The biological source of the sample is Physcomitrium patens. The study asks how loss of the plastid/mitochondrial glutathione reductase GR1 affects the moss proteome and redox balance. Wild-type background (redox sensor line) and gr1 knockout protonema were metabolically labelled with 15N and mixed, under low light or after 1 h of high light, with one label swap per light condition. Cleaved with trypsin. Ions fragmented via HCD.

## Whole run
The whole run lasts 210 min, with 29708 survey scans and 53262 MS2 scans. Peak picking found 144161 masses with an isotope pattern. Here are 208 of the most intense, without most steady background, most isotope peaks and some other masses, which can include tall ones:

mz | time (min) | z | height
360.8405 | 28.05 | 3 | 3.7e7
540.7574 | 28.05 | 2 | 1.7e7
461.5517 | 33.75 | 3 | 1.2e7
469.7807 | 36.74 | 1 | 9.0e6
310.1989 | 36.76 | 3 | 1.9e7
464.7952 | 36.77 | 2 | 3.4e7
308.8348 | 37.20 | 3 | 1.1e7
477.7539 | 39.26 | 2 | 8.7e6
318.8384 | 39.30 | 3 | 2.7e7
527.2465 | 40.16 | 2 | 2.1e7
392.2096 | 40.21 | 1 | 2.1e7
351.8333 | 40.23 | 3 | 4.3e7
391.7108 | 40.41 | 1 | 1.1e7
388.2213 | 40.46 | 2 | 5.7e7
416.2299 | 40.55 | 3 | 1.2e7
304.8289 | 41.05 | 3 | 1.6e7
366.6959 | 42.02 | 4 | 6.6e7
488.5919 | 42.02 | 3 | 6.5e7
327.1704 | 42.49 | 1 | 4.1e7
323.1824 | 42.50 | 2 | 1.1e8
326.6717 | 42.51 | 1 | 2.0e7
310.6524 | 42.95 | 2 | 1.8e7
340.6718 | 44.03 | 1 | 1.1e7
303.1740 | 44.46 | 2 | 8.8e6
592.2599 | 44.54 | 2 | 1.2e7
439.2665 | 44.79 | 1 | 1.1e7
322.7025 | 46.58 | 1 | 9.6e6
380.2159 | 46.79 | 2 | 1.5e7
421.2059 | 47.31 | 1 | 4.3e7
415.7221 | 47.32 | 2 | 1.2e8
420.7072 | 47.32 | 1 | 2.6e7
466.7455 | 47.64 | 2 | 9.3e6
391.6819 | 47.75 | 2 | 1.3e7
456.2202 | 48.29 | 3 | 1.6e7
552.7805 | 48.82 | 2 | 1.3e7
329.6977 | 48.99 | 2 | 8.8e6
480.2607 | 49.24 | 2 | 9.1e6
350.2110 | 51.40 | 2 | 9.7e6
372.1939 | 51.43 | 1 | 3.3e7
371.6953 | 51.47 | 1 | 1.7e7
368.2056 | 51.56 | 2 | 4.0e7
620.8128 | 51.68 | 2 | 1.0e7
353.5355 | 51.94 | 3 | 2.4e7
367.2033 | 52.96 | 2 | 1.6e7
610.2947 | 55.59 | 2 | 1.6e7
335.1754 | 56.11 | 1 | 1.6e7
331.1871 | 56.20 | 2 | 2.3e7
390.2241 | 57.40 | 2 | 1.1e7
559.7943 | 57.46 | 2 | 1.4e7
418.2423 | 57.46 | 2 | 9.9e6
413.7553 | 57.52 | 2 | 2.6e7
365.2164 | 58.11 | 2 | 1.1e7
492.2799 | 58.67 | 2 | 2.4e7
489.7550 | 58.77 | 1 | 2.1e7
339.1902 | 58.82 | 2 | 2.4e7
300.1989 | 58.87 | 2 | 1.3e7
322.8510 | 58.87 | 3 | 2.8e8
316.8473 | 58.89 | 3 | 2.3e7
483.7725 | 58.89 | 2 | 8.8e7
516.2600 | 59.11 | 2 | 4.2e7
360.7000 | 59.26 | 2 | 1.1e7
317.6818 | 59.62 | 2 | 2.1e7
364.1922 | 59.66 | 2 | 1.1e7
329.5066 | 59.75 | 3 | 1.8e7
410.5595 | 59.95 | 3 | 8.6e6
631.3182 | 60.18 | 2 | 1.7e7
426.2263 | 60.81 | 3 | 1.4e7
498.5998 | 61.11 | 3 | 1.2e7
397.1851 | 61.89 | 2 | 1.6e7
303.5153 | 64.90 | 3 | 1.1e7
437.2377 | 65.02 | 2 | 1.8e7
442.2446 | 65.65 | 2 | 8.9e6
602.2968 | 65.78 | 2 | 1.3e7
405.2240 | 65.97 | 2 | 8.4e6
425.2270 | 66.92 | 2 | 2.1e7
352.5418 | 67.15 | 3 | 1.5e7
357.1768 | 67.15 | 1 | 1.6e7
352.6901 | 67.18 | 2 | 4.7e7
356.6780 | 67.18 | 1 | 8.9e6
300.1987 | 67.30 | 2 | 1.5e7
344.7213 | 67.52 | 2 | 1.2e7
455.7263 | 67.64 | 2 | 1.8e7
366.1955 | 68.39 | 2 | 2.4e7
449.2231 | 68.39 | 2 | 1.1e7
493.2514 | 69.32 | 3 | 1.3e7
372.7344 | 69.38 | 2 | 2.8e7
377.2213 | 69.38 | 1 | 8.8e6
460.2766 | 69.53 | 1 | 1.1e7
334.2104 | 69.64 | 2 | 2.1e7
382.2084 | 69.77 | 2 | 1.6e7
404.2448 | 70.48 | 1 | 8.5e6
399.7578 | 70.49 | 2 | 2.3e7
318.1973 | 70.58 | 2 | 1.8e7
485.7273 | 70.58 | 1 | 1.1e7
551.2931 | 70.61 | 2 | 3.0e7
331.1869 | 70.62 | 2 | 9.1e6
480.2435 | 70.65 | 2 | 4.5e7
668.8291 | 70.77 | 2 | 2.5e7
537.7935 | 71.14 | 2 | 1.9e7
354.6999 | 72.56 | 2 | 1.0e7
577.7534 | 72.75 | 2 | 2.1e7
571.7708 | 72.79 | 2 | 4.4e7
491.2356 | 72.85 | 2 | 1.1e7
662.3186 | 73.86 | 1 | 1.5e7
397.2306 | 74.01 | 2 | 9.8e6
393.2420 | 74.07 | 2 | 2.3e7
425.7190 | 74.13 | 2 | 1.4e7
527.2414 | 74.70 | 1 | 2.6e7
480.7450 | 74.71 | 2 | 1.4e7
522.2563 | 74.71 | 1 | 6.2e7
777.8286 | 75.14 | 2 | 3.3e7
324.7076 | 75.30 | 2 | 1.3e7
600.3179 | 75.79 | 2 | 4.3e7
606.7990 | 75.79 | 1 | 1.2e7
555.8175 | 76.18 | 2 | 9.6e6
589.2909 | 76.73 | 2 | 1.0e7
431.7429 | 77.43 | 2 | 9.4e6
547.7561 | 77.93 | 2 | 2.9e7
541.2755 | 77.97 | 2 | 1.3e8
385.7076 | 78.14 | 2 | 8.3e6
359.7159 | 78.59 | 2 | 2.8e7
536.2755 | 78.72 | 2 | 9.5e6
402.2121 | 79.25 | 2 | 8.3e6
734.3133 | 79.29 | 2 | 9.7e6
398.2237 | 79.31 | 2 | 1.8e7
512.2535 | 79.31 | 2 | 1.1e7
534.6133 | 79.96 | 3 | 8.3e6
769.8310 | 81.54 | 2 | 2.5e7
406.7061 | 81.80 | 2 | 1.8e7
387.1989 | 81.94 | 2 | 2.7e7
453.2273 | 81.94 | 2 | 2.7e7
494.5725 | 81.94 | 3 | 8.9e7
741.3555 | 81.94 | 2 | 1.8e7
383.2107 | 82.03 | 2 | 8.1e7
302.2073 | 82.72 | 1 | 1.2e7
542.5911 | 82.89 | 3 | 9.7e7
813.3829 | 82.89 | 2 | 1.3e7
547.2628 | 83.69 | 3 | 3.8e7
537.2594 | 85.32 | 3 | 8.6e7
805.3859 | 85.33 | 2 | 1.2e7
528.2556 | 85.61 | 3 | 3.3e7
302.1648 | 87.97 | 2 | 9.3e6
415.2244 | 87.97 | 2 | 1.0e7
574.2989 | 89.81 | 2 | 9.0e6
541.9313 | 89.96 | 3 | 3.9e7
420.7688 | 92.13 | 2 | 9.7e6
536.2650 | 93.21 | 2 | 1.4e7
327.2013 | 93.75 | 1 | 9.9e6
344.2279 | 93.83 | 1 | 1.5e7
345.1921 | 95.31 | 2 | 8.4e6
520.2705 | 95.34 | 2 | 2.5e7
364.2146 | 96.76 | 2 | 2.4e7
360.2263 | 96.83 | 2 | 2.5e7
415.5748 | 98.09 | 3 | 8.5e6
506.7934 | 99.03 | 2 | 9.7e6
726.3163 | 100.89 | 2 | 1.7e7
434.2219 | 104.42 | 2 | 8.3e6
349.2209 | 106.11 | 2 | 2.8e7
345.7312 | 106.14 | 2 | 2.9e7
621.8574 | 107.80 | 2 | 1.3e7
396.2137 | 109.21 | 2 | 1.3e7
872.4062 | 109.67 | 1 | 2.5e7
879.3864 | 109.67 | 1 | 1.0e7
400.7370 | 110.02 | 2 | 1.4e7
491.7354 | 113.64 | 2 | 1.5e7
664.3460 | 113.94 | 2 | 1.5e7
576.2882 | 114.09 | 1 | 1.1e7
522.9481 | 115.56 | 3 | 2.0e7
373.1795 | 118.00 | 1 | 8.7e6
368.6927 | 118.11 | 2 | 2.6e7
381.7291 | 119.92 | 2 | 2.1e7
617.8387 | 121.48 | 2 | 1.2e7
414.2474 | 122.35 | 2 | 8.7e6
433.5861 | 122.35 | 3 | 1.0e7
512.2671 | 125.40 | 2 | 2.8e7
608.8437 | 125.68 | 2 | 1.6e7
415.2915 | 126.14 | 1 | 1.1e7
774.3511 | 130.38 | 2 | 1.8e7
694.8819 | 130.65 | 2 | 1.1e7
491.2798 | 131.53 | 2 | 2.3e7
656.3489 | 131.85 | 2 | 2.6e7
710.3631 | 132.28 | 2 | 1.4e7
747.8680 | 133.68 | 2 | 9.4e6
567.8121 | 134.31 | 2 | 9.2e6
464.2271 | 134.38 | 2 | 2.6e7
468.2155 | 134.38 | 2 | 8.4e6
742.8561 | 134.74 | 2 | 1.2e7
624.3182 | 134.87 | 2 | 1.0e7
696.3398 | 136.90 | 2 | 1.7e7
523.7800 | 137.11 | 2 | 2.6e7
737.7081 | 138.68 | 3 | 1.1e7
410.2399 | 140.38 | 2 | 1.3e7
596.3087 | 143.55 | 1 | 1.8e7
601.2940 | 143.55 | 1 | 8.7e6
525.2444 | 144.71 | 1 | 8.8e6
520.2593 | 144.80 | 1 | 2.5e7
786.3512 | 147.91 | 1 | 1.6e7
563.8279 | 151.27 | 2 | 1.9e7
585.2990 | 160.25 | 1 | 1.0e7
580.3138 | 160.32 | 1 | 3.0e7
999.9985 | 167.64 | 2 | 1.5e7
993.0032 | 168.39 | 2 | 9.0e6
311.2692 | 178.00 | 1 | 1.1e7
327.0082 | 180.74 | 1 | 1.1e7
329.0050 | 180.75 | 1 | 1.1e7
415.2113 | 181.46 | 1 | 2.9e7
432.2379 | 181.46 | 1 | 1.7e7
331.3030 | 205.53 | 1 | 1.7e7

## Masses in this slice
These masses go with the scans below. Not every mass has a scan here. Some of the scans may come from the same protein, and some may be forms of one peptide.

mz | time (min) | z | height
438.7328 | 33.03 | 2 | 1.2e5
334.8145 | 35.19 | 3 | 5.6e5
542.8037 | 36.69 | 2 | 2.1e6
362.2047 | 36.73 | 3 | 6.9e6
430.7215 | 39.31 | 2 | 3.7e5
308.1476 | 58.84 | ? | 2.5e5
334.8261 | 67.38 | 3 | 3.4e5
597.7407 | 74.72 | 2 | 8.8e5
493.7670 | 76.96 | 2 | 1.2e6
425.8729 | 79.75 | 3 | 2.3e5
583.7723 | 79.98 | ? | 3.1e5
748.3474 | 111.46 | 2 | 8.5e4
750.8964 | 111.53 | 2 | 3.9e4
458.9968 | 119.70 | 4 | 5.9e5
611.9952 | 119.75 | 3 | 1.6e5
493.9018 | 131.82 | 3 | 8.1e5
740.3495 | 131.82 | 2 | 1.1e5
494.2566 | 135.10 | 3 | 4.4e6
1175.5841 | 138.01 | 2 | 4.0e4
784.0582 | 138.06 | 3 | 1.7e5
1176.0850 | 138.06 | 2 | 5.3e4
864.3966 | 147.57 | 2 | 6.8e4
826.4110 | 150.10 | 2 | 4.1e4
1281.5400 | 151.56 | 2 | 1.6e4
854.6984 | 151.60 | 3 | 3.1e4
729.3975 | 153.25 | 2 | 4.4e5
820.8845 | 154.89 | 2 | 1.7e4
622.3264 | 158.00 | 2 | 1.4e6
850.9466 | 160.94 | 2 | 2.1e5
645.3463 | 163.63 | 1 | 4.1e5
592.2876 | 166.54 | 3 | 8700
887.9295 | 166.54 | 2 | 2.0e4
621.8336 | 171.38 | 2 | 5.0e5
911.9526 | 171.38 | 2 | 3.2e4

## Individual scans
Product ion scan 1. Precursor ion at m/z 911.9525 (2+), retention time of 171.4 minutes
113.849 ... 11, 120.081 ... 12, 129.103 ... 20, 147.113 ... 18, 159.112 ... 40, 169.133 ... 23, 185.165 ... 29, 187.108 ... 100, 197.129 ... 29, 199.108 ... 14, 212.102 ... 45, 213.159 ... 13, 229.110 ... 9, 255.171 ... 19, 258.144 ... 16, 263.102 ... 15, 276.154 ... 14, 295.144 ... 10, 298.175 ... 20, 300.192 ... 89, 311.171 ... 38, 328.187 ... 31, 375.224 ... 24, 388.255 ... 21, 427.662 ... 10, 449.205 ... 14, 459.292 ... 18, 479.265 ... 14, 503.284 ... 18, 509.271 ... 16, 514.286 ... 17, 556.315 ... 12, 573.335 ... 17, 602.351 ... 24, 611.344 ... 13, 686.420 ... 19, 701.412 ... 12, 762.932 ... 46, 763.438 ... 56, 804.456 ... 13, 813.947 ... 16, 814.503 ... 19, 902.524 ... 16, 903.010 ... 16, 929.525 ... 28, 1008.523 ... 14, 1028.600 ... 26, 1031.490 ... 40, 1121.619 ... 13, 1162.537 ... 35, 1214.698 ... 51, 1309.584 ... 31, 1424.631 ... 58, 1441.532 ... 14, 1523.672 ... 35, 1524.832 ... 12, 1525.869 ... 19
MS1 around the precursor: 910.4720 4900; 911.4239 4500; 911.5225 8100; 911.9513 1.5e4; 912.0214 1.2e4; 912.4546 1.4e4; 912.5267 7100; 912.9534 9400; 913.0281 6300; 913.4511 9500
Ranked matches:
1. SVIVDFMDDDLNAGLAK (very high, 99%)
Source protein: Uncharacterized protein (LOC112290473, A9RZJ1)
Explained peaks:
147.113: y1
388.255: y4
459.292: y5
573.335: y6
686.420: y7
1031.490: y10
1162.537: y11
1424.631: y13
187.108: b2
300.192: b3
514.286: b5
129.103: y1-H2O
159.112: a2
328.187: internal IVD
120.081: immonium F

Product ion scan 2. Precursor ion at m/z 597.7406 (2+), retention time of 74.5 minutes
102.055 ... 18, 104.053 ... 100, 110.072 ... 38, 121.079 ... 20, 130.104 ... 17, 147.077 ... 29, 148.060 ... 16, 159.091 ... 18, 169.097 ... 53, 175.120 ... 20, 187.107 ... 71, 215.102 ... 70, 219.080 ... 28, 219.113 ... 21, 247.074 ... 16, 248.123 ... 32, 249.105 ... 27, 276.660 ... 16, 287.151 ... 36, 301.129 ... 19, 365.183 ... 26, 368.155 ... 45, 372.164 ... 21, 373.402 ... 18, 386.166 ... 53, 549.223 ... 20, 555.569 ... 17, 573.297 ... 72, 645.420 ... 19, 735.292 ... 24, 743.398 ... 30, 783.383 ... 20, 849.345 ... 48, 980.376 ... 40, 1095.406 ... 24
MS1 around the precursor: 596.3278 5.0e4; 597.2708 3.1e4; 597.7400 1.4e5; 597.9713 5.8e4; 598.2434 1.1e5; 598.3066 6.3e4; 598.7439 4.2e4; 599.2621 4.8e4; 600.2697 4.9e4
Ranked matches:
1. VDMNDAYHTE (very high, 99%)
Source protein: 6-phosphogluconate dehydrogenase, decarboxylating (LOC112289741, A9U2X9)
Explained peaks:
148.060: y1
249.105: y2
386.166: y3
549.223: y4
735.292: y6
368.155: y6^2
849.345: y7
980.376: y8
1095.406: y9
215.102: b2
187.107: a2
219.080: internal DM-CO
247.074: internal DM
301.129: internal YH
372.164: internal AYH
102.055: immonium E
104.053: immonium M
110.072: immonium H

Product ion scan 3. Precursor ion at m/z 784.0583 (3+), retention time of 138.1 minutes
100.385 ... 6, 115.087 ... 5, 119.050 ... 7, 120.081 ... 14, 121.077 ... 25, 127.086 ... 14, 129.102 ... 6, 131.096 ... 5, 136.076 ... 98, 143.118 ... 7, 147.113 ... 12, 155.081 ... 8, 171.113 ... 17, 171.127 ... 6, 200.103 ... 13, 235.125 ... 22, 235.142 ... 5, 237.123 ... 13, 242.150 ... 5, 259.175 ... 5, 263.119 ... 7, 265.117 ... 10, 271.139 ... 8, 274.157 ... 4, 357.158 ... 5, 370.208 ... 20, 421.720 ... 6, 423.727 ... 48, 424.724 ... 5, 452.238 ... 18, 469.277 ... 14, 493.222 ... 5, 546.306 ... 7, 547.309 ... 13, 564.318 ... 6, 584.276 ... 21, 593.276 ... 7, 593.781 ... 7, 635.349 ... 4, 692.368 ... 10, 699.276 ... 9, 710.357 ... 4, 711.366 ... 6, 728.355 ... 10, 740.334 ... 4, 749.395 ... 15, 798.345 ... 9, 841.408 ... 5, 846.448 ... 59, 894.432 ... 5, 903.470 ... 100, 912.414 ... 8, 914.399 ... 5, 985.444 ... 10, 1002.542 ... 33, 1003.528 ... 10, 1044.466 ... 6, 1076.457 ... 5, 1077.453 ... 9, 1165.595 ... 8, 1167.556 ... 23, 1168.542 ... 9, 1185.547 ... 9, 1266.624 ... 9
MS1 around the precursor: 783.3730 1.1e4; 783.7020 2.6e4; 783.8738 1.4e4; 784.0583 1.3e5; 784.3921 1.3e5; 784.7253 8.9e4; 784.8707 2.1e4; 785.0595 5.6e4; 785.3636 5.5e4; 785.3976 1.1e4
Ranked matches:
1. VAAQVDSGPC(+57.02)VTYVGPGGAGNFVK (very high, 99%)
Source protein: 6-phosphogluconate dehydrogenase, decarboxylating (LOC112289741, A9U2X9)
Explained peaks:
147.113: y1
564.318: y5
635.349: y6
692.368: y7
749.395: y8
846.448: y9
423.727: y9^2
903.470: y10
452.238: y10^2
1002.542: y11
1165.595: y12
171.113: b2
242.150: b3
370.208: b4
469.277: b5
728.355: b8
985.444: b10
1185.547: b12
129.102: y1-H2O
710.357: b8-H2O
1167.556: b12-H2O
1168.542: b12-NH3
143.118: a2
127.086: internal GP-CO
155.081: internal GP
200.103: internal AQ
237.123: internal TY-CO
265.117: internal TY
271.139: internal AAQ
357.158: internal PC(+57.02)V
120.081: immonium F
136.076: immonium Y

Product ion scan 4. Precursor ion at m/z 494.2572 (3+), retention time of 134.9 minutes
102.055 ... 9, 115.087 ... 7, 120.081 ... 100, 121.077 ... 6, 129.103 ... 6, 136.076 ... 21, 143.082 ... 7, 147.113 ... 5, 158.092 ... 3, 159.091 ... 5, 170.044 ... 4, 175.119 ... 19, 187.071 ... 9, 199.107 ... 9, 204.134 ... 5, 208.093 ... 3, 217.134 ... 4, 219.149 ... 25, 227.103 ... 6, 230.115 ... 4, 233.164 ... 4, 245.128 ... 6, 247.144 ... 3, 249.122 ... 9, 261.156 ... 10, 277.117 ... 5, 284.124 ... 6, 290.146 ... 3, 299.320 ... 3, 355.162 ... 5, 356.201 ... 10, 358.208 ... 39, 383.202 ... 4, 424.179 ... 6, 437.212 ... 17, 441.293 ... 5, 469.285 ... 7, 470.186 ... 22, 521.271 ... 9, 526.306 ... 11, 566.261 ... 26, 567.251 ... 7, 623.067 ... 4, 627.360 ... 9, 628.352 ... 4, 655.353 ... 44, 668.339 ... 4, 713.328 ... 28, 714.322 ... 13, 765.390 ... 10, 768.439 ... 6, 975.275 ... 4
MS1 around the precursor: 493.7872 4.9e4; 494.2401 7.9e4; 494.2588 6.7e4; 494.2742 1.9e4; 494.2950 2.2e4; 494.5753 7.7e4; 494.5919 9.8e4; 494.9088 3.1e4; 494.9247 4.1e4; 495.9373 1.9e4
Ranked matches:
1. RAQLGEIFEFDR (very high, 99%)
Source protein: Photosystem II CP47 reaction center protein (psbB, Q6YXM8)
Explained peaks:
175.119: y1
290.146: y2
437.212: y3
566.261: y4
713.328: y5
356.201: b3
469.285: b4
526.306: b5
655.353: b6
768.439: b7
158.092: y1-NH3
441.293: a4
627.360: a6
187.071: internal GE
249.122: internal FE-CO
277.117: internal FE
102.055: immonium E
120.081: immonium F
Apparently also in the isolation window: FVPEGADPFYPGGK [z=3] - y1 147.113, y2 204.134, b2 247.144, y3 261.156, y4 358.208, y5 521.271, y6 668.339, y7 765.390

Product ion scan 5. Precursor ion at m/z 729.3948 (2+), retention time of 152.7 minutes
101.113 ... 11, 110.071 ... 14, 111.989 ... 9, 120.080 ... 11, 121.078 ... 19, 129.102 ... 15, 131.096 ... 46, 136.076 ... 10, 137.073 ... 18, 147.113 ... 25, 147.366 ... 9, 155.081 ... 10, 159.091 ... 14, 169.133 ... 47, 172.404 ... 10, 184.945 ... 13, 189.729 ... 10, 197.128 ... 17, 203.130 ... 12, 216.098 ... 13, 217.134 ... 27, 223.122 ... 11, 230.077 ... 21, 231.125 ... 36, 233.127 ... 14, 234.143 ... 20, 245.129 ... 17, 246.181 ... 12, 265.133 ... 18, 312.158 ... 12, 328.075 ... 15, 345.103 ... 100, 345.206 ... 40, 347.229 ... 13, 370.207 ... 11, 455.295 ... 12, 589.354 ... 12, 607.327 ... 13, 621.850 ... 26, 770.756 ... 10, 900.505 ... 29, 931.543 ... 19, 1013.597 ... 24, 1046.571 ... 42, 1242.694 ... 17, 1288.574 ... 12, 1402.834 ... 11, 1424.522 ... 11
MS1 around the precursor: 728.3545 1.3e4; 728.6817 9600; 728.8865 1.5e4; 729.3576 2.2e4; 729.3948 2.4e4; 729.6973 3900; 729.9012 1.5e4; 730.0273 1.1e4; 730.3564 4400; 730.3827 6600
Ranked matches:
1. AGSPVDQTIELLSK (very high, 99%)
Source protein: 6-phosphogluconate dehydrogenase, decarboxylating (LOC112289741, A9U2X9)
Explained peaks:
147.113: y1
234.143: y2
347.229: y3
589.354: y5
931.543: y8
1046.571: y9
1242.694: y11
621.850: y11^2
216.098: b3
129.102: y1-H2O

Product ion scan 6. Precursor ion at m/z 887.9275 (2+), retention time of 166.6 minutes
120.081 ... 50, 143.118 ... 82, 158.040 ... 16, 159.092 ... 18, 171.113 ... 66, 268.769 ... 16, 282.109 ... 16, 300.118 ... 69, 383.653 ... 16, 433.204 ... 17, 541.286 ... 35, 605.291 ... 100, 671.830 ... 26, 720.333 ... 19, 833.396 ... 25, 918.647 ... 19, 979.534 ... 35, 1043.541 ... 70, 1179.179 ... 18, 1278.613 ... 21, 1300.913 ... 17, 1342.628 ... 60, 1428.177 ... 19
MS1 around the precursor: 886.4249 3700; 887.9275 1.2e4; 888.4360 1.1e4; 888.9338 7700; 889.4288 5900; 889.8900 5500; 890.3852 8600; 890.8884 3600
Ranked matches:
1. AVFDPSDPILDPM(+15.99)WR (high, 85%)
Source protein: Photosystem II CP47 reaction center protein (psbB, Q6YXM8)
Explained peaks:
605.291: y4
833.396: y6
1043.541: y8
1342.628: y11
671.830: y11^2
171.113: b2
433.204: b4
541.286: y4-CH4SO
979.534: y8-CH4SO
720.333: y12-H2O^2
143.118: a2
282.109: internal DPS-H2O
300.118: internal DPS
120.081: immonium F
159.092: immonium W

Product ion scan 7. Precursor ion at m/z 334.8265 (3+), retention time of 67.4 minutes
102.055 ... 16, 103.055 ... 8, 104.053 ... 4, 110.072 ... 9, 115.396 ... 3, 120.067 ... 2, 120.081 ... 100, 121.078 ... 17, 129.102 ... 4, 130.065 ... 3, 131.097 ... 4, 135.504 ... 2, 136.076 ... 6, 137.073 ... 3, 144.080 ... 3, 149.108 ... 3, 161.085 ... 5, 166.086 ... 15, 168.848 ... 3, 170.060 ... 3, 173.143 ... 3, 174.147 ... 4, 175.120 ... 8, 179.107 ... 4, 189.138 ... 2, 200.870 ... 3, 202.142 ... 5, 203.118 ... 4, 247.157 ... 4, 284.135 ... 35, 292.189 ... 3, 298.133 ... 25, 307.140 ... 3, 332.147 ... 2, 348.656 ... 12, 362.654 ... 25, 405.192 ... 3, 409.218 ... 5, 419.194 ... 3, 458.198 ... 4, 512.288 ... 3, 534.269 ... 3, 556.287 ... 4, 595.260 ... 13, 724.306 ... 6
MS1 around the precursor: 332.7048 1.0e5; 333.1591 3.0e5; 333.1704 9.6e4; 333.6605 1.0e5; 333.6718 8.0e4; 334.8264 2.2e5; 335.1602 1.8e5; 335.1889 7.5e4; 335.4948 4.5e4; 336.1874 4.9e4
Ranked matches:
1. DREGHELF (high, 90%)
Source protein: Photosystem II CP47 reaction center protein (psbB, Q6YXM8)
Explained peaks:
166.086: y1
458.198: b4
595.260: b5
298.133: b5^2
724.306: b6
362.654: b6^2
419.194: b7^2
102.055: immonium E
110.072: immonium H
120.081: immonium F

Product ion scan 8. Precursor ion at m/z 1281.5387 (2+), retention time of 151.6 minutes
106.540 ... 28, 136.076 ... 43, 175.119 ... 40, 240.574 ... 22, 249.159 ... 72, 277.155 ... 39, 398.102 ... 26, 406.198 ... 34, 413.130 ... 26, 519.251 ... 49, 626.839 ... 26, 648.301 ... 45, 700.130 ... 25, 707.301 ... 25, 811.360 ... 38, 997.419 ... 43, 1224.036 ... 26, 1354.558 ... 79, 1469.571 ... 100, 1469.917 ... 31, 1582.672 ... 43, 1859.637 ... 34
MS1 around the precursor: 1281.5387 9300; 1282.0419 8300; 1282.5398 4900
Ranked matches:
1. YLEEGDC(+57.02)IIDGGNEWYENTER (very high, 99%)
Source protein: 6-phosphogluconate dehydrogenase, decarboxylating (LOC112289741, A9U2X9)
Explained peaks:
175.119: y1
519.251: y4
648.301: y5
811.360: y6
997.419: y7
1354.558: y11
1469.571: y12
1582.672: y13
277.155: b2
406.198: b3
707.301: b6
249.159: a2
136.076: immonium Y

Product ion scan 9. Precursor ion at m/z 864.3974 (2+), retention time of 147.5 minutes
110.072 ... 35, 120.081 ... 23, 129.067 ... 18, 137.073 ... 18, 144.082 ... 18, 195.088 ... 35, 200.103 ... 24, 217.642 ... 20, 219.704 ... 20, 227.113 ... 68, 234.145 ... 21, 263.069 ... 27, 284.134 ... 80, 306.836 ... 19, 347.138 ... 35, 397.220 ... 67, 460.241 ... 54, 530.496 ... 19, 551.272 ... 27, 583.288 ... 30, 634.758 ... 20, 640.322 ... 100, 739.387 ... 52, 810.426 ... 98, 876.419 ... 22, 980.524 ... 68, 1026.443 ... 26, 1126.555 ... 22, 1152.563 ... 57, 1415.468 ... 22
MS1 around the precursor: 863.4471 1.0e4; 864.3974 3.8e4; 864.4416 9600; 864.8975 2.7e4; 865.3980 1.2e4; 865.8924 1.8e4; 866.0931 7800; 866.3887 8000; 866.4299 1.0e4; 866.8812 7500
Ranked matches:
1. AGAM(+15.99)DNGDGIAVGWLGHA (very high, 99%)
Source protein: Photosystem II CP47 reaction center protein (psbB, Q6YXM8)
Explained peaks:
227.113: y2
284.134: y3
397.220: y4
583.288: y5
640.322: y6
739.387: y7
810.426: y8
980.524: y10
1152.563: y12
129.067: b2
200.103: b3
347.138: b4
195.088: internal GH
263.069: internal M(+15.99)D
110.072: immonium H

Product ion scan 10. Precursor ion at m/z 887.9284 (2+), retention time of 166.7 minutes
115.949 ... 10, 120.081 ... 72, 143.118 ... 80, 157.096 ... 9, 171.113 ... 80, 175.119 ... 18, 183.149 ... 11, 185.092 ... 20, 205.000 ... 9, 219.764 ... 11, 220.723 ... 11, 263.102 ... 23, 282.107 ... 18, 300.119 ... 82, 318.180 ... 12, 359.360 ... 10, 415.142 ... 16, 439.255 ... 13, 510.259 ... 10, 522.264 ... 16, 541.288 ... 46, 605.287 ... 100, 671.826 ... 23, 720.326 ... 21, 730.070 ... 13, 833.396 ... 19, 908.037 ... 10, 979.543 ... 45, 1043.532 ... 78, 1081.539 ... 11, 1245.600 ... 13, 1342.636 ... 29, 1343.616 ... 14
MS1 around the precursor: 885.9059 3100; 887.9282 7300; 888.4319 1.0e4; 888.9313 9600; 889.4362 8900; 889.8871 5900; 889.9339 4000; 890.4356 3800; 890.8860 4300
The same precursor as scan 6 and at about the same time. Shared peaks include scan 6's b2, y4, y6, y8, y11 and y11^2.
Ranked matches:
1. AVFDPSDPILDPM(+15.99)WR (very high, 99%)
Source protein: Photosystem II CP47 reaction center protein (psbB, Q6YXM8)
Explained peaks:
175.119: y1
605.287: y4
833.396: y6
1043.532: y8
522.264: y8^2
1245.600: y10
1342.636: y11
671.826: y11^2
171.113: b2
318.180: b3
541.288: y4-CH4SO
143.118: a2
157.096: internal PS-CO
185.092: internal PS
263.102: internal FD
282.107: internal DPS-H2O
300.119: internal DPS
439.255: internal DPIL
510.259: internal PSDPI
120.081: immonium F

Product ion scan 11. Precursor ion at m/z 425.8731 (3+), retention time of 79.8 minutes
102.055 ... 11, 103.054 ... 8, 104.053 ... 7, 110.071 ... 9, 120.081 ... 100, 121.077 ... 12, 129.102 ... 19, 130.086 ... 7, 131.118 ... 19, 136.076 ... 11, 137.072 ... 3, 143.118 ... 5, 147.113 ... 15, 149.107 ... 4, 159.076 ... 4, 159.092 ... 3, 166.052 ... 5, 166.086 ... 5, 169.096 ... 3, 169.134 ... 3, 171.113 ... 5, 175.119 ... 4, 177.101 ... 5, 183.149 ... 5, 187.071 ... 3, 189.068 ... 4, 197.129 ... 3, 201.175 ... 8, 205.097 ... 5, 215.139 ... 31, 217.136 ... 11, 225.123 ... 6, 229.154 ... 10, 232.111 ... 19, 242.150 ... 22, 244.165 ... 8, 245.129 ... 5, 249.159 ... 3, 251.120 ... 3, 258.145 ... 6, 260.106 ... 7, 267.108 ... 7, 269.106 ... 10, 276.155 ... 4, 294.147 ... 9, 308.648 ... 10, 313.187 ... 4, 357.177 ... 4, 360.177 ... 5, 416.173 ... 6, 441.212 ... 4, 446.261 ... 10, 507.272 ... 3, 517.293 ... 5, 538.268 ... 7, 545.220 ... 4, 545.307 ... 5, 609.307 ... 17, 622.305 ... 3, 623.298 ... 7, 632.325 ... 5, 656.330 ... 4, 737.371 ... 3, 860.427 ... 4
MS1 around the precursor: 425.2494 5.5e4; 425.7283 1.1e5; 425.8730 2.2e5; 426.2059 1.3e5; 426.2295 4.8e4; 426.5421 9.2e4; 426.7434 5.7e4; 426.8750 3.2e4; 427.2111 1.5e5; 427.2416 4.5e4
Ranked matches:
1. FMHEVDAGLEK (very high, 99%)
Source protein: Uncharacterized protein (LOC112290473, A9RZJ1)
Explained peaks:
147.113: y1
276.155: y2
446.261: y4
517.293: y5
632.325: y6
860.427: y8
416.173: b3
545.220: b4
129.102: y1-H2O
130.086: y1-NH3
258.145: y2-H2O
251.120: a2
242.150: internal AGL
357.177: internal DAGL
102.055: immonium E
104.053: immonium M
110.071: immonium H
120.081: immonium F

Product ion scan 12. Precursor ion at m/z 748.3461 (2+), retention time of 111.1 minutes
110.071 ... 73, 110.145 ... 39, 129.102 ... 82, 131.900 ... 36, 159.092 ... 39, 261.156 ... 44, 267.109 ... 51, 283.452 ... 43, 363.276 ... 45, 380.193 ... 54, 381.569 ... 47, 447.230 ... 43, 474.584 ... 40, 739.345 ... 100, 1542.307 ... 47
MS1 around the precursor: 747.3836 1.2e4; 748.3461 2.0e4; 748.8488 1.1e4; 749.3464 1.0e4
Ranked matches:
1. ELHETFYEWNK (high, 90%)
Source protein: a variant or close relative of 6-phosphogluconate dehydrogenase, decarboxylating (LOC112289741, A9U2X9)
Explained peaks:
261.156: y2
447.230: y3
739.345: y5
380.193: b3
129.102: y1-H2O
267.109: internal HE
110.071: immonium H
159.092: immonium W

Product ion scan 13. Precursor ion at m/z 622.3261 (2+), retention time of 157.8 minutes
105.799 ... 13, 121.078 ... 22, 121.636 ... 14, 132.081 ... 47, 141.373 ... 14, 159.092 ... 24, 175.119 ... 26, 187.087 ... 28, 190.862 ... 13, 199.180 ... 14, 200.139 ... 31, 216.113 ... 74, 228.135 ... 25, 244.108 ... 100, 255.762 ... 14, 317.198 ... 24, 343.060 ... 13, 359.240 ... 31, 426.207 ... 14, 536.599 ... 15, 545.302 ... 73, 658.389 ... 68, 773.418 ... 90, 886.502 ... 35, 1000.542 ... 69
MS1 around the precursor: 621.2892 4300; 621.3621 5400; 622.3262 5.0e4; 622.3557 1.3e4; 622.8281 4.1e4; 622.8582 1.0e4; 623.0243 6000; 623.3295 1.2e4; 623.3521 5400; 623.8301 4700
Ranked matches:
1. GWNLDLGELAR (very high, 99%)
Source protein: 6-phosphogluconate dehydrogenase, decarboxylating (LOC112289741, A9U2X9)
Explained peaks:
175.119: y1
359.240: y3
545.302: y5
658.389: y6
773.418: y7
886.502: y8
1000.542: y9
244.108: b2
216.113: a2
200.139: internal NL-CO
228.135: internal NL
159.092: immonium W

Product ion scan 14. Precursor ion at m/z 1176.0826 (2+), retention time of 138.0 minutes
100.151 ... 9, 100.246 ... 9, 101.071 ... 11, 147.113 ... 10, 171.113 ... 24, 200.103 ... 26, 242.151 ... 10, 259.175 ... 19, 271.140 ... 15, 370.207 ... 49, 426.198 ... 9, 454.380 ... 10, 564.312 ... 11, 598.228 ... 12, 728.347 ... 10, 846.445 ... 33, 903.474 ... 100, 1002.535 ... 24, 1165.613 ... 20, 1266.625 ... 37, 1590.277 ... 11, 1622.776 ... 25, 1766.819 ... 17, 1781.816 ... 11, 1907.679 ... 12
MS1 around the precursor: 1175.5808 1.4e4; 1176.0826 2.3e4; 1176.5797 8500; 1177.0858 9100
Ranked matches:
1. VAAQVDSGPC(+57.02)VTYVGPGGAGNFVK as its M+1 isotope (very high, 99%)
Source protein: 6-phosphogluconate dehydrogenase, decarboxylating (LOC112289741, A9U2X9)
Explained peaks:
147.113: y1
564.312: y5
846.445: y9
903.474: y10
1002.535: y11
1165.613: y12
1266.625: y13
1622.776: y16
1766.819: y18
171.113: b2
242.151: b3
370.207: b4
728.347: b8
200.103: internal AQ
271.140: internal AAQ
101.071: immonium Q

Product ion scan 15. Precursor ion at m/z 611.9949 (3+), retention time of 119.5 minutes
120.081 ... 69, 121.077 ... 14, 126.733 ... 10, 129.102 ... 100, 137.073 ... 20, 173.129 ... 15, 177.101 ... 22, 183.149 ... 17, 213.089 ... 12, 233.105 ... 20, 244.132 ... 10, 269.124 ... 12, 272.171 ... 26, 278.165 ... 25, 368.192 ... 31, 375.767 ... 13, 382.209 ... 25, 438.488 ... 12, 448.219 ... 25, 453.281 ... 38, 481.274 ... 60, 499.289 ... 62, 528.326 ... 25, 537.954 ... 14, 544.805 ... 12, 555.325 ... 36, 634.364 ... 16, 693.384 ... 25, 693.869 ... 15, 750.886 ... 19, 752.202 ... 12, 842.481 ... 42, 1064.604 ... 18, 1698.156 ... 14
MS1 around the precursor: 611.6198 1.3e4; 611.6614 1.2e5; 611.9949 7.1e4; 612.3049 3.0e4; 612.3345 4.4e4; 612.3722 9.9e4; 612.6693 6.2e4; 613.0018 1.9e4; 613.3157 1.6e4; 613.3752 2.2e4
Ranked matches:
1. GFKDPAEFVNSIQKPR as its M+1 isotope (high, 90%)
Source protein: 6-phosphogluconate dehydrogenase, decarboxylating (LOC112289741, A9U2X9)
Explained peaks:
272.171: y2
528.326: y4
842.481: y7
544.805: y9^2
693.384: y12^2
750.886: y13^2
448.219: b4
177.101: a2
120.081: immonium F

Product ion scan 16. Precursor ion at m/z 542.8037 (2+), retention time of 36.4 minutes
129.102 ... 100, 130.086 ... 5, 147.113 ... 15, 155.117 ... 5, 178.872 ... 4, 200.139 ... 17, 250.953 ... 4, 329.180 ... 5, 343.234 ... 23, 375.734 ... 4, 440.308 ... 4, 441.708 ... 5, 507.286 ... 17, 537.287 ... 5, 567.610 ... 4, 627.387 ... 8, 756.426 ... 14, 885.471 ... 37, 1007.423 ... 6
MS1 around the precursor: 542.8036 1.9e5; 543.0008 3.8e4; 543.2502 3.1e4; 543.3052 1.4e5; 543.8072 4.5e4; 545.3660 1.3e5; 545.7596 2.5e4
Ranked matches:
1. AKEEGNLPVK (very high, 99%)
Source protein: 6-phosphogluconate dehydrogenase, decarboxylating (LOC112289741, A9U2X9)
Explained peaks:
147.113: y1
343.234: y3
627.387: y6
756.426: y7
885.471: y8
507.286: y9^2
200.139: b2
329.180: b3
129.102: y1-H2O
130.086: y1-NH3

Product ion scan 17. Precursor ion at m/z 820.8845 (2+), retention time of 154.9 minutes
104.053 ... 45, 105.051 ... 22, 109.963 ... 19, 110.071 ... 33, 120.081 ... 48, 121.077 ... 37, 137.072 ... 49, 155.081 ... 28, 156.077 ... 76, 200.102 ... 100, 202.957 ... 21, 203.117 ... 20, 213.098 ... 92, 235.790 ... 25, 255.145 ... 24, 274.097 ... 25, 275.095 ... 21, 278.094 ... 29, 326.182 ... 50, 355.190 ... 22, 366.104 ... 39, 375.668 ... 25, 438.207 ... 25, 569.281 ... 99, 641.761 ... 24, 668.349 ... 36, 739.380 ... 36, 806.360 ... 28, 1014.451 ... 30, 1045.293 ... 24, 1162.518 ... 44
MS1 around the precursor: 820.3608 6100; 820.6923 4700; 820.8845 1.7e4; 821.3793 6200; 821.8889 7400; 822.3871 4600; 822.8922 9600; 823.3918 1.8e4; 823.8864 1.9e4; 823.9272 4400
Ranked matches:
1. AGAMDNGDGIAVGWLGH (high, 90%)
Source protein: Photosystem II CP47 reaction center protein (psbB, Q6YXM8)
Explained peaks:
156.077: y1
213.098: y2
326.182: y3
569.281: y5
668.349: y6
739.380: y7
200.102: b3
104.053: immonium M
110.071: immonium H

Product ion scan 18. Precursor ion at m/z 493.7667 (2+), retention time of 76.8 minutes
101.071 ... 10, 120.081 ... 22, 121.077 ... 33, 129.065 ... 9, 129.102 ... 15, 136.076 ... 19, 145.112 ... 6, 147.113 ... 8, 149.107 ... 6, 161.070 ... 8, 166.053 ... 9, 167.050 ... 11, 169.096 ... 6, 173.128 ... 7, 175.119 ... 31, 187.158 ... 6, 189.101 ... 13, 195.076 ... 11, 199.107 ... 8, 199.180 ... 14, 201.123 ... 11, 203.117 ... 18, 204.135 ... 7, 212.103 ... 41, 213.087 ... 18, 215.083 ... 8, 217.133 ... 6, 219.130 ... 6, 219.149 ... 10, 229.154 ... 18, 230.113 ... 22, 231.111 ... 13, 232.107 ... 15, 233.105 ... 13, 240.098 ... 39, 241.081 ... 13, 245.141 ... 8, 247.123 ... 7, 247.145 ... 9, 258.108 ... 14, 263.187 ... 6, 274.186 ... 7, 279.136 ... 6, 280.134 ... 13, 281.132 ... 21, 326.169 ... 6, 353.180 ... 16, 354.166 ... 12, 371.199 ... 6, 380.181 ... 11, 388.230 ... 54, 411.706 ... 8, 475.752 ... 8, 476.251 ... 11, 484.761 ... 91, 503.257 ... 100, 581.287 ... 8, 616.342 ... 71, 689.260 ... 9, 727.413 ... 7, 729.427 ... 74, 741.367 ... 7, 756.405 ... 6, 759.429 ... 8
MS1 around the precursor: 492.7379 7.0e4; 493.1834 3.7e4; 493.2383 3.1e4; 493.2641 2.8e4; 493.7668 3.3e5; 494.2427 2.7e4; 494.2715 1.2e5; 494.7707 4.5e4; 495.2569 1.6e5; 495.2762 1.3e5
Ranked matches:
1. QELIDNVR (very high, 99%)
Source protein: 6-phosphogluconate dehydrogenase, decarboxylating (LOC112289741, A9U2X9)
Explained peaks:
175.119: y1
274.186: y2
388.230: y3
503.257: y4
616.342: y5
729.427: y6
258.108: b2
240.098: b2-H2O
241.081: b2-NH3
353.180: b3-H2O
354.166: b3-NH3
581.287: b5-H2O
101.071: a1
230.113: a2
484.761: prec-H2O^2

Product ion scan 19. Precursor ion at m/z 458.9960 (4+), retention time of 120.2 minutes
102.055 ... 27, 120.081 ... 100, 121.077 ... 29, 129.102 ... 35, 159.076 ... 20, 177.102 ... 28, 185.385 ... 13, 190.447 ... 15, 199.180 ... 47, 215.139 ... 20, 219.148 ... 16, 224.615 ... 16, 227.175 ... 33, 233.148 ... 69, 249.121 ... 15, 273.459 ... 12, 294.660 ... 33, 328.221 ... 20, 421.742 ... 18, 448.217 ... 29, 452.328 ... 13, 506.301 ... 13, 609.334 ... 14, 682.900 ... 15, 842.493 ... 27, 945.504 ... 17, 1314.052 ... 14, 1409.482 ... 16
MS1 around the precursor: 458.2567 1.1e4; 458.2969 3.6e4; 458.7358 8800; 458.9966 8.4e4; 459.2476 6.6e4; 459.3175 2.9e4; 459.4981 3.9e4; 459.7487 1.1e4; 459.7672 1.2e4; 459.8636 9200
Ranked matches:
1. GFKDPAEFVNSIQKPR (low, 60%)
Source protein: 6-phosphogluconate dehydrogenase, decarboxylating (LOC112289741, A9U2X9), if the peptide is right
Explained peaks:
842.493: y7
421.742: y7^2
609.334: y10^2
448.217: b4
224.615: b4^2
177.102: a2
102.055: immonium E
120.081: immonium F

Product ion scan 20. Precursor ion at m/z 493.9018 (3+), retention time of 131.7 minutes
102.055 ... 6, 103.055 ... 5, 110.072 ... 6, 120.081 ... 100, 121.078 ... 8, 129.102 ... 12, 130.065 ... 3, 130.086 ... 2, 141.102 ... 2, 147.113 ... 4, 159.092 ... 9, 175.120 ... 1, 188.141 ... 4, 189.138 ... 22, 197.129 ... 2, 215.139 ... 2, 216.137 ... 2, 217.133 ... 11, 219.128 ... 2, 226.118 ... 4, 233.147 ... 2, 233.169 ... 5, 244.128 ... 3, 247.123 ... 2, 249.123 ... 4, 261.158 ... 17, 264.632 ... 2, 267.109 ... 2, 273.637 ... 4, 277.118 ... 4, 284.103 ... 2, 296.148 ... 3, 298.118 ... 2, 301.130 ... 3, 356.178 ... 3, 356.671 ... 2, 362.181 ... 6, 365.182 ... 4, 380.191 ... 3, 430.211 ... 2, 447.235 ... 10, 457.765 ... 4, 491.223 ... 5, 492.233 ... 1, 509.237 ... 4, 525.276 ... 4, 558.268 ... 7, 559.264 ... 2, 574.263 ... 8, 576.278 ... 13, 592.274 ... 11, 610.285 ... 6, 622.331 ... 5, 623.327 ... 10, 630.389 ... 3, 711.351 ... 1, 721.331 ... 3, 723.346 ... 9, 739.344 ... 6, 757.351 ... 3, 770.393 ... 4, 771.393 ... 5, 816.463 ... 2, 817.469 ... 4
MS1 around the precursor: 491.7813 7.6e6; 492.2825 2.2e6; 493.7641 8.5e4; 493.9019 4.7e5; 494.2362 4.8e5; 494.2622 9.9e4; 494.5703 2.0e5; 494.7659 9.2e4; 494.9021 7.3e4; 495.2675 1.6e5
Ranked matches:
1. ELHETFFEWNK (very high, 99%)
Source protein: 6-phosphogluconate dehydrogenase, decarboxylating (LOC112289741, A9U2X9)
Explained peaks:
147.113: y1
261.158: y2
447.235: y3
576.278: y4
723.346: y5
362.181: y5^2
380.191: b3
509.237: b4
610.285: b5
757.351: b6
129.102: y1-H2O
130.086: y1-NH3
244.128: y2-NH3
430.211: y3-NH3
558.268: y4-H2O
491.223: b4-H2O
592.274: b5-H2O
739.344: b6-H2O
102.055: a1
215.139: a2
249.123: internal TF
267.109: internal HE
277.118: internal FE
301.130: internal WN
110.072: immonium H
120.081: immonium F
159.092: immonium W

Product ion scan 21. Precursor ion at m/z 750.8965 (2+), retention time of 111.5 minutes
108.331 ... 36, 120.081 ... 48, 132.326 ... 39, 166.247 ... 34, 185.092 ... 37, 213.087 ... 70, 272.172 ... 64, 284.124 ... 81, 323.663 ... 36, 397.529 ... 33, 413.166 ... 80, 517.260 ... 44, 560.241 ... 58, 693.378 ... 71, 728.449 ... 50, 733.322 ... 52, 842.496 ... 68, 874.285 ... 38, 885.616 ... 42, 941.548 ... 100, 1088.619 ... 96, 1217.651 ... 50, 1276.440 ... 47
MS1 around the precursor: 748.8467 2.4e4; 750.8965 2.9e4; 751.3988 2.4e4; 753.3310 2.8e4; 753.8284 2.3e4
Ranked matches:
1. DPAEFVNSIQKPR (very high, 99%)
Source protein: 6-phosphogluconate dehydrogenase, decarboxylating (LOC112289741, A9U2X9)
Explained peaks:
272.172: y2
728.449: y6
842.496: y7
941.548: y8
1088.619: y9
1217.651: y10
693.378: y12^2
213.087: b2
284.124: b3
413.166: b4
560.241: b5
185.092: a2
120.081: immonium F

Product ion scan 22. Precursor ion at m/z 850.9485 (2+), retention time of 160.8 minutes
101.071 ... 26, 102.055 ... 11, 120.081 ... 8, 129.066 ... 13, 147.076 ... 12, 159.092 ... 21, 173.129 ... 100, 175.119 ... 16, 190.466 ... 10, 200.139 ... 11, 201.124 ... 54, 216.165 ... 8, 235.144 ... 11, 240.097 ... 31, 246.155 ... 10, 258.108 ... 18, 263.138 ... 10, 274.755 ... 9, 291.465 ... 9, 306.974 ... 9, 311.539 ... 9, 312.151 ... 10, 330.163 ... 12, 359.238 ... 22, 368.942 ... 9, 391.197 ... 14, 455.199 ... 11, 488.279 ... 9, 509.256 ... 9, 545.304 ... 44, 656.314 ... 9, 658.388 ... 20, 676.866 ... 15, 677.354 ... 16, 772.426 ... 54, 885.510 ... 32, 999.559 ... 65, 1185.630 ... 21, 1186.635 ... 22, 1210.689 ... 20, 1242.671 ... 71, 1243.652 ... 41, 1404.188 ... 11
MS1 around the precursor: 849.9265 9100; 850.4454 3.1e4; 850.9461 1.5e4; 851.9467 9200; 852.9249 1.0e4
Ranked matches:
1. SIEQGWNLNLGELAR as its M+1 isotope (high, 90%)
Source protein: 6-phosphogluconate dehydrogenase, decarboxylating (LOC112292009, A9SCV7)
Explained peaks:
175.119: y1
246.155: y2
359.238: y3
488.279: y4
545.304: y5
658.388: y6
772.426: y7
885.510: y8
999.559: y9
1185.630: y10
1242.671: y11
201.124: b2
330.163: b3
676.866: y12-H2O^2
677.354: y12-NH3^2
312.151: b3-H2O
173.129: a2
240.097: internal EQ-H2O
258.108: internal EQ
101.071: immonium Q
102.055: immonium E
159.092: immonium W
1186.635: y10 13C

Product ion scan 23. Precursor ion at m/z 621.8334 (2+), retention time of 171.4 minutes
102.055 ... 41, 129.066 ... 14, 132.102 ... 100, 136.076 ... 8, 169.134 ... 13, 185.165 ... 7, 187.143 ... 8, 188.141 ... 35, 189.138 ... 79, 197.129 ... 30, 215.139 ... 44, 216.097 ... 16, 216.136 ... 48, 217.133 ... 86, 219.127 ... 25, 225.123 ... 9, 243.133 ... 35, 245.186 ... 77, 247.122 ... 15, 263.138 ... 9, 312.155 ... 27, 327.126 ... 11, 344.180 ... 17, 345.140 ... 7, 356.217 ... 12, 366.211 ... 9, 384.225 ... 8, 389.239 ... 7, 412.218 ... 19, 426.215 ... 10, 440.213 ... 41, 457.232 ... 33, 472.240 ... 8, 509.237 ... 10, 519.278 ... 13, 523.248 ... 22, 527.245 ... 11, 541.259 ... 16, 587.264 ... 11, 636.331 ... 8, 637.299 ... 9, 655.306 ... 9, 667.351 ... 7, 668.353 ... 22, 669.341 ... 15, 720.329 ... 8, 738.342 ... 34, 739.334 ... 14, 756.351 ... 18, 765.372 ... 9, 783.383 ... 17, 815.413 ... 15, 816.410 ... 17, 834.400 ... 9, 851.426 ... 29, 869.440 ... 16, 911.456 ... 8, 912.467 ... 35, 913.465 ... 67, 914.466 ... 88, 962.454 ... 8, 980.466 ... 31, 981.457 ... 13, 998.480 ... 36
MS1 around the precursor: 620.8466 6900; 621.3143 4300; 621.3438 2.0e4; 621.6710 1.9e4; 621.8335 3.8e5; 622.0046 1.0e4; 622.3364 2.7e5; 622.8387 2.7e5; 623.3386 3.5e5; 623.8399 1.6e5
Ranked matches:
1. AGSPVDQTIELL (very high, 99%)
Source protein: 6-phosphogluconate dehydrogenase, decarboxylating (LOC112289741, A9U2X9)
Explained peaks:
132.102: y1
245.186: y2
129.066: b2
216.097: b3
412.218: b5
527.245: b6
655.306: b7
756.351: b8
869.440: b9
998.480: b10
356.217: y3-H2O
509.237: b6-H2O
637.299: b7-H2O
738.342: b8-H2O
851.426: b9-H2O
980.466: b10-H2O
981.457: b10-NH3
384.225: a5
312.155: internal PVD
344.180: internal TIE
345.140: internal DQT
440.213: internal PVDQ
472.240: internal QTIE
541.259: internal PVDQT
102.055: immonium E

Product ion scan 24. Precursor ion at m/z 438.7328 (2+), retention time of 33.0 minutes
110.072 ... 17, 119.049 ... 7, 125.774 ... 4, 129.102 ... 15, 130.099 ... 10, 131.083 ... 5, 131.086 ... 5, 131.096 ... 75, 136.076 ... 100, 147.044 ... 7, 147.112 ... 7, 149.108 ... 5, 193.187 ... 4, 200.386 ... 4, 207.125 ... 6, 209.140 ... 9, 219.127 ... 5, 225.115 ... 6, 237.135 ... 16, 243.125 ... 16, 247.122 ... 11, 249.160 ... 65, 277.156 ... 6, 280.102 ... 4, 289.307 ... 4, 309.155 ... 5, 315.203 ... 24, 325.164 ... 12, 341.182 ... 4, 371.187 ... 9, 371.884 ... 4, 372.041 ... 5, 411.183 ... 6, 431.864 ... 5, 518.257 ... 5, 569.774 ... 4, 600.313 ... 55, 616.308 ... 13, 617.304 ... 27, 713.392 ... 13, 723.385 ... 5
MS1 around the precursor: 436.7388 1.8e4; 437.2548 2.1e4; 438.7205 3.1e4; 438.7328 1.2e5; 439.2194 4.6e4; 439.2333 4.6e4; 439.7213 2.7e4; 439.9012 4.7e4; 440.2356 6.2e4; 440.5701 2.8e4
Ranked matches:
1. YIGNNPAK (high, 95%)
Source protein: Photosystem II CP47 reaction center protein (psbB, Q6YXM8)
Explained peaks:
147.112: y1
315.203: y3
600.313: y6
713.392: y7
277.156: b2
129.102: y1-H2O
249.160: a2
136.076: immonium Y

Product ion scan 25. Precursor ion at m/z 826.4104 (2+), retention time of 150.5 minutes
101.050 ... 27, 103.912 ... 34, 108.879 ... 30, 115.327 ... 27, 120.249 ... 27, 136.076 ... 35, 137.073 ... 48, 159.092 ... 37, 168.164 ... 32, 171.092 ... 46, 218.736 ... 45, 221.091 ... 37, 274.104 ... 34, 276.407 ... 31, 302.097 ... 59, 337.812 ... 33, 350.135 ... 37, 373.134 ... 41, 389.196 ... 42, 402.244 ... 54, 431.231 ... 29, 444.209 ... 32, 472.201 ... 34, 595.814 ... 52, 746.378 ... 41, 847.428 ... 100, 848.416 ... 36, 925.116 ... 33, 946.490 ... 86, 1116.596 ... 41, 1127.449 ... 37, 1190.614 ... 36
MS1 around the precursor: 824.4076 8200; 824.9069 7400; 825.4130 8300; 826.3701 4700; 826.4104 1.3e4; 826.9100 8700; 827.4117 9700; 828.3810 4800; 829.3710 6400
Ranked matches:
1. YGEWGLVTGATDGIGR (high, 90%)
Source protein: Uncharacterized protein (LOC112290473, A9RZJ1)
Explained peaks:
402.244: y4
746.378: y8
847.428: y9
946.490: y10
1116.596: y12
221.091: b2
350.135: b3
274.104: internal TDG
136.076: immonium Y
159.092: immonium W

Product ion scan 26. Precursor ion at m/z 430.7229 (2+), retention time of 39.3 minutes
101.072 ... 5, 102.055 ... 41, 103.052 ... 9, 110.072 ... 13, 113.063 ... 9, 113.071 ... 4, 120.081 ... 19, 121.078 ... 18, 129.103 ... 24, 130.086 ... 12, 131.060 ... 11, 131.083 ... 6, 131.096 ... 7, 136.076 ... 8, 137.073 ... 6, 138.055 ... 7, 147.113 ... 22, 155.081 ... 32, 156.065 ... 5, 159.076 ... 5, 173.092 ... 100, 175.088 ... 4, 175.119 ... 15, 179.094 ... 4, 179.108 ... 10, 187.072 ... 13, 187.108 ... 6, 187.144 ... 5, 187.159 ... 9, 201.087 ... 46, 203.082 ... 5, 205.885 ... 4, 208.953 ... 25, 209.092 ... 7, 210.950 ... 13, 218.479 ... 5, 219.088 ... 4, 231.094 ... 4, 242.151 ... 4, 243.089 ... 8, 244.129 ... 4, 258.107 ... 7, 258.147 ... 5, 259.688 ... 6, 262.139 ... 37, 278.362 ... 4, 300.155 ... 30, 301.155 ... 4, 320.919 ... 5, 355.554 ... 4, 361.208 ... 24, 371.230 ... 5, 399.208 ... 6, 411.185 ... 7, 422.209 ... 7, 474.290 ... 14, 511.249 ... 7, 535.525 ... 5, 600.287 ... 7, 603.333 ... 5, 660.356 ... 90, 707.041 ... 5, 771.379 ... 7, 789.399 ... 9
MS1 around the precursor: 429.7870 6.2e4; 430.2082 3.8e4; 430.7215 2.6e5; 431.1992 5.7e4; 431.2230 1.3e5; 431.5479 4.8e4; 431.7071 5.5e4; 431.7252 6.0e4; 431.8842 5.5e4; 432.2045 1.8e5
Ranked matches:
1. AEGELVDK (very high, 99%)
Source protein: 6-phosphogluconate dehydrogenase, decarboxylating (LOC112289741, A9U2X9)
Explained peaks:
147.113: y1
262.139: y2
361.208: y3
474.290: y4
603.333: y5
660.356: y6
789.399: y7
201.087: b2
258.107: b3
129.103: y1-H2O
130.086: y1-NH3
244.129: y2-H2O
771.379: y7-H2O
173.092: a2
422.209: prec-NH3^2
159.076: internal EG-CO
187.072: internal EG
300.155: internal GEL
102.055: immonium E

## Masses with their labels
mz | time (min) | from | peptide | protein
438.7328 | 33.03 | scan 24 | YIGNNPAK | psbB
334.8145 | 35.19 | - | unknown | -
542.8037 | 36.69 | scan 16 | AKEEGNLPVK | 6-phosphogluconate dehydrogenase, decarboxylating (A9U2X9)
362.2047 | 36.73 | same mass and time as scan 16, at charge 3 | AKEEGNLPVK | 6-phosphogluconate dehydrogenase, decarboxylating (A9U2X9)
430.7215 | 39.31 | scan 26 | AEGELVDK | 6-phosphogluconate dehydrogenase, decarboxylating (A9U2X9)
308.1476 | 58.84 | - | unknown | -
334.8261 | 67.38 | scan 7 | DREGHELF | psbB
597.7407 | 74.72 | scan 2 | VDMNDAYHTE | 6-phosphogluconate dehydrogenase, decarboxylating (A9U2X9)
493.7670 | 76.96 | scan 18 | QELIDNVR | 6-phosphogluconate dehydrogenase, decarboxylating (A9U2X9)
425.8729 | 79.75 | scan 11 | FMHEVDAGLEK | Uncharacterized protein (A9RZJ1)
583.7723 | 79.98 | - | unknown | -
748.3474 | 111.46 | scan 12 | ELHETFYEWNK | a variant or close relative of 6-phosphogluconate dehydrogenase, decarboxylating (A9U2X9)
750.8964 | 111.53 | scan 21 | DPAEFVNSIQKPR | 6-phosphogluconate dehydrogenase, decarboxylating (A9U2X9)
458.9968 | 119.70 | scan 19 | GFKDPAEFVNSIQKPR (uncertain) | 6-phosphogluconate dehydrogenase, decarboxylating (A9U2X9), if the peptide is right
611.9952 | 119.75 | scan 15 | GFKDPAEFVNSIQKPR as its M+1 isotope | 6-phosphogluconate dehydrogenase, decarboxylating (A9U2X9)
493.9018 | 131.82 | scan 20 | ELHETFFEWNK | 6-phosphogluconate dehydrogenase, decarboxylating (A9U2X9)
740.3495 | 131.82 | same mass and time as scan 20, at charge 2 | ELHETFFEWNK | 6-phosphogluconate dehydrogenase, decarboxylating (A9U2X9)
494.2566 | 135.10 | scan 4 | RAQLGEIFEFDR | psbB
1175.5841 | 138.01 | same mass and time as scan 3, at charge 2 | VAAQVDSGPC(+57.02)VTYVGPGGAGNFVK | 6-phosphogluconate dehydrogenase, decarboxylating (A9U2X9)
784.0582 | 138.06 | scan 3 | VAAQVDSGPC(+57.02)VTYVGPGGAGNFVK | 6-phosphogluconate dehydrogenase, decarboxylating (A9U2X9)
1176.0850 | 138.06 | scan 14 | VAAQVDSGPC(+57.02)VTYVGPGGAGNFVK as its M+1 isotope | 6-phosphogluconate dehydrogenase, decarboxylating (A9U2X9)
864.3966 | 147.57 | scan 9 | AGAM(+15.99)DNGDGIAVGWLGHA | psbB
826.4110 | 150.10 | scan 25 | YGEWGLVTGATDGIGR | Uncharacterized protein (A9RZJ1)
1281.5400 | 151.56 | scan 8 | YLEEGDC(+57.02)IIDGGNEWYENTER | 6-phosphogluconate dehydrogenase, decarboxylating (A9U2X9)
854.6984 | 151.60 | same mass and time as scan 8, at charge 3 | YLEEGDC(+57.02)IIDGGNEWYENTER | 6-phosphogluconate dehydrogenase, decarboxylating (A9U2X9)
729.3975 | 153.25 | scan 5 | AGSPVDQTIELLSK | 6-phosphogluconate dehydrogenase, decarboxylating (A9U2X9)
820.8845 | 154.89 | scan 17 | AGAMDNGDGIAVGWLGH | psbB
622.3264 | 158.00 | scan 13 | GWNLDLGELAR | 6-phosphogluconate dehydrogenase, decarboxylating (A9U2X9)
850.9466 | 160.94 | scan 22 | SIEQGWNLNLGELAR as its M+1 isotope | 6-phosphogluconate dehydrogenase, decarboxylating (A9SCV7)
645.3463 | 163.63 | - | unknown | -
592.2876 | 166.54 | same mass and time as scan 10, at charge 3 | AVFDPSDPILDPM(+15.99)WR | psbB
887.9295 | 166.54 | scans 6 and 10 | AVFDPSDPILDPM(+15.99)WR | psbB
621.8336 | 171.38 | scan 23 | AGSPVDQTIELL | 6-phosphogluconate dehydrogenase, decarboxylating (A9U2X9)
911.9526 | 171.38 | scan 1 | SVIVDFMDDDLNAGLAK | Uncharacterized protein (A9RZJ1)

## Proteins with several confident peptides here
- Scans 1, 11 and 25: 3 peptides of Uncharacterized protein (LOC112290473, A9RZJ1). These scans cover residues 56-71, 111-127 and 153-163 of its 324 residues.
- Scans 2, 3, 5, 8, 12, 13, 14, 15, 16, 18, 20, 21, 23 and 26: 13 peptides of 6-phosphogluconate dehydrogenase, decarboxylating (LOC112289741, A9U2X9) or of its close relatives. Scan 19 may belong here too.
- Scans 4, 6, 7, 9, 10, 17 and 24: 6 peptides of Photosystem II CP47 reaction center protein (psbB, Q6YXM8). These scans cover residues 43-57, 314-321, 327-344, 348-355 and 423-434 of its 512 residues.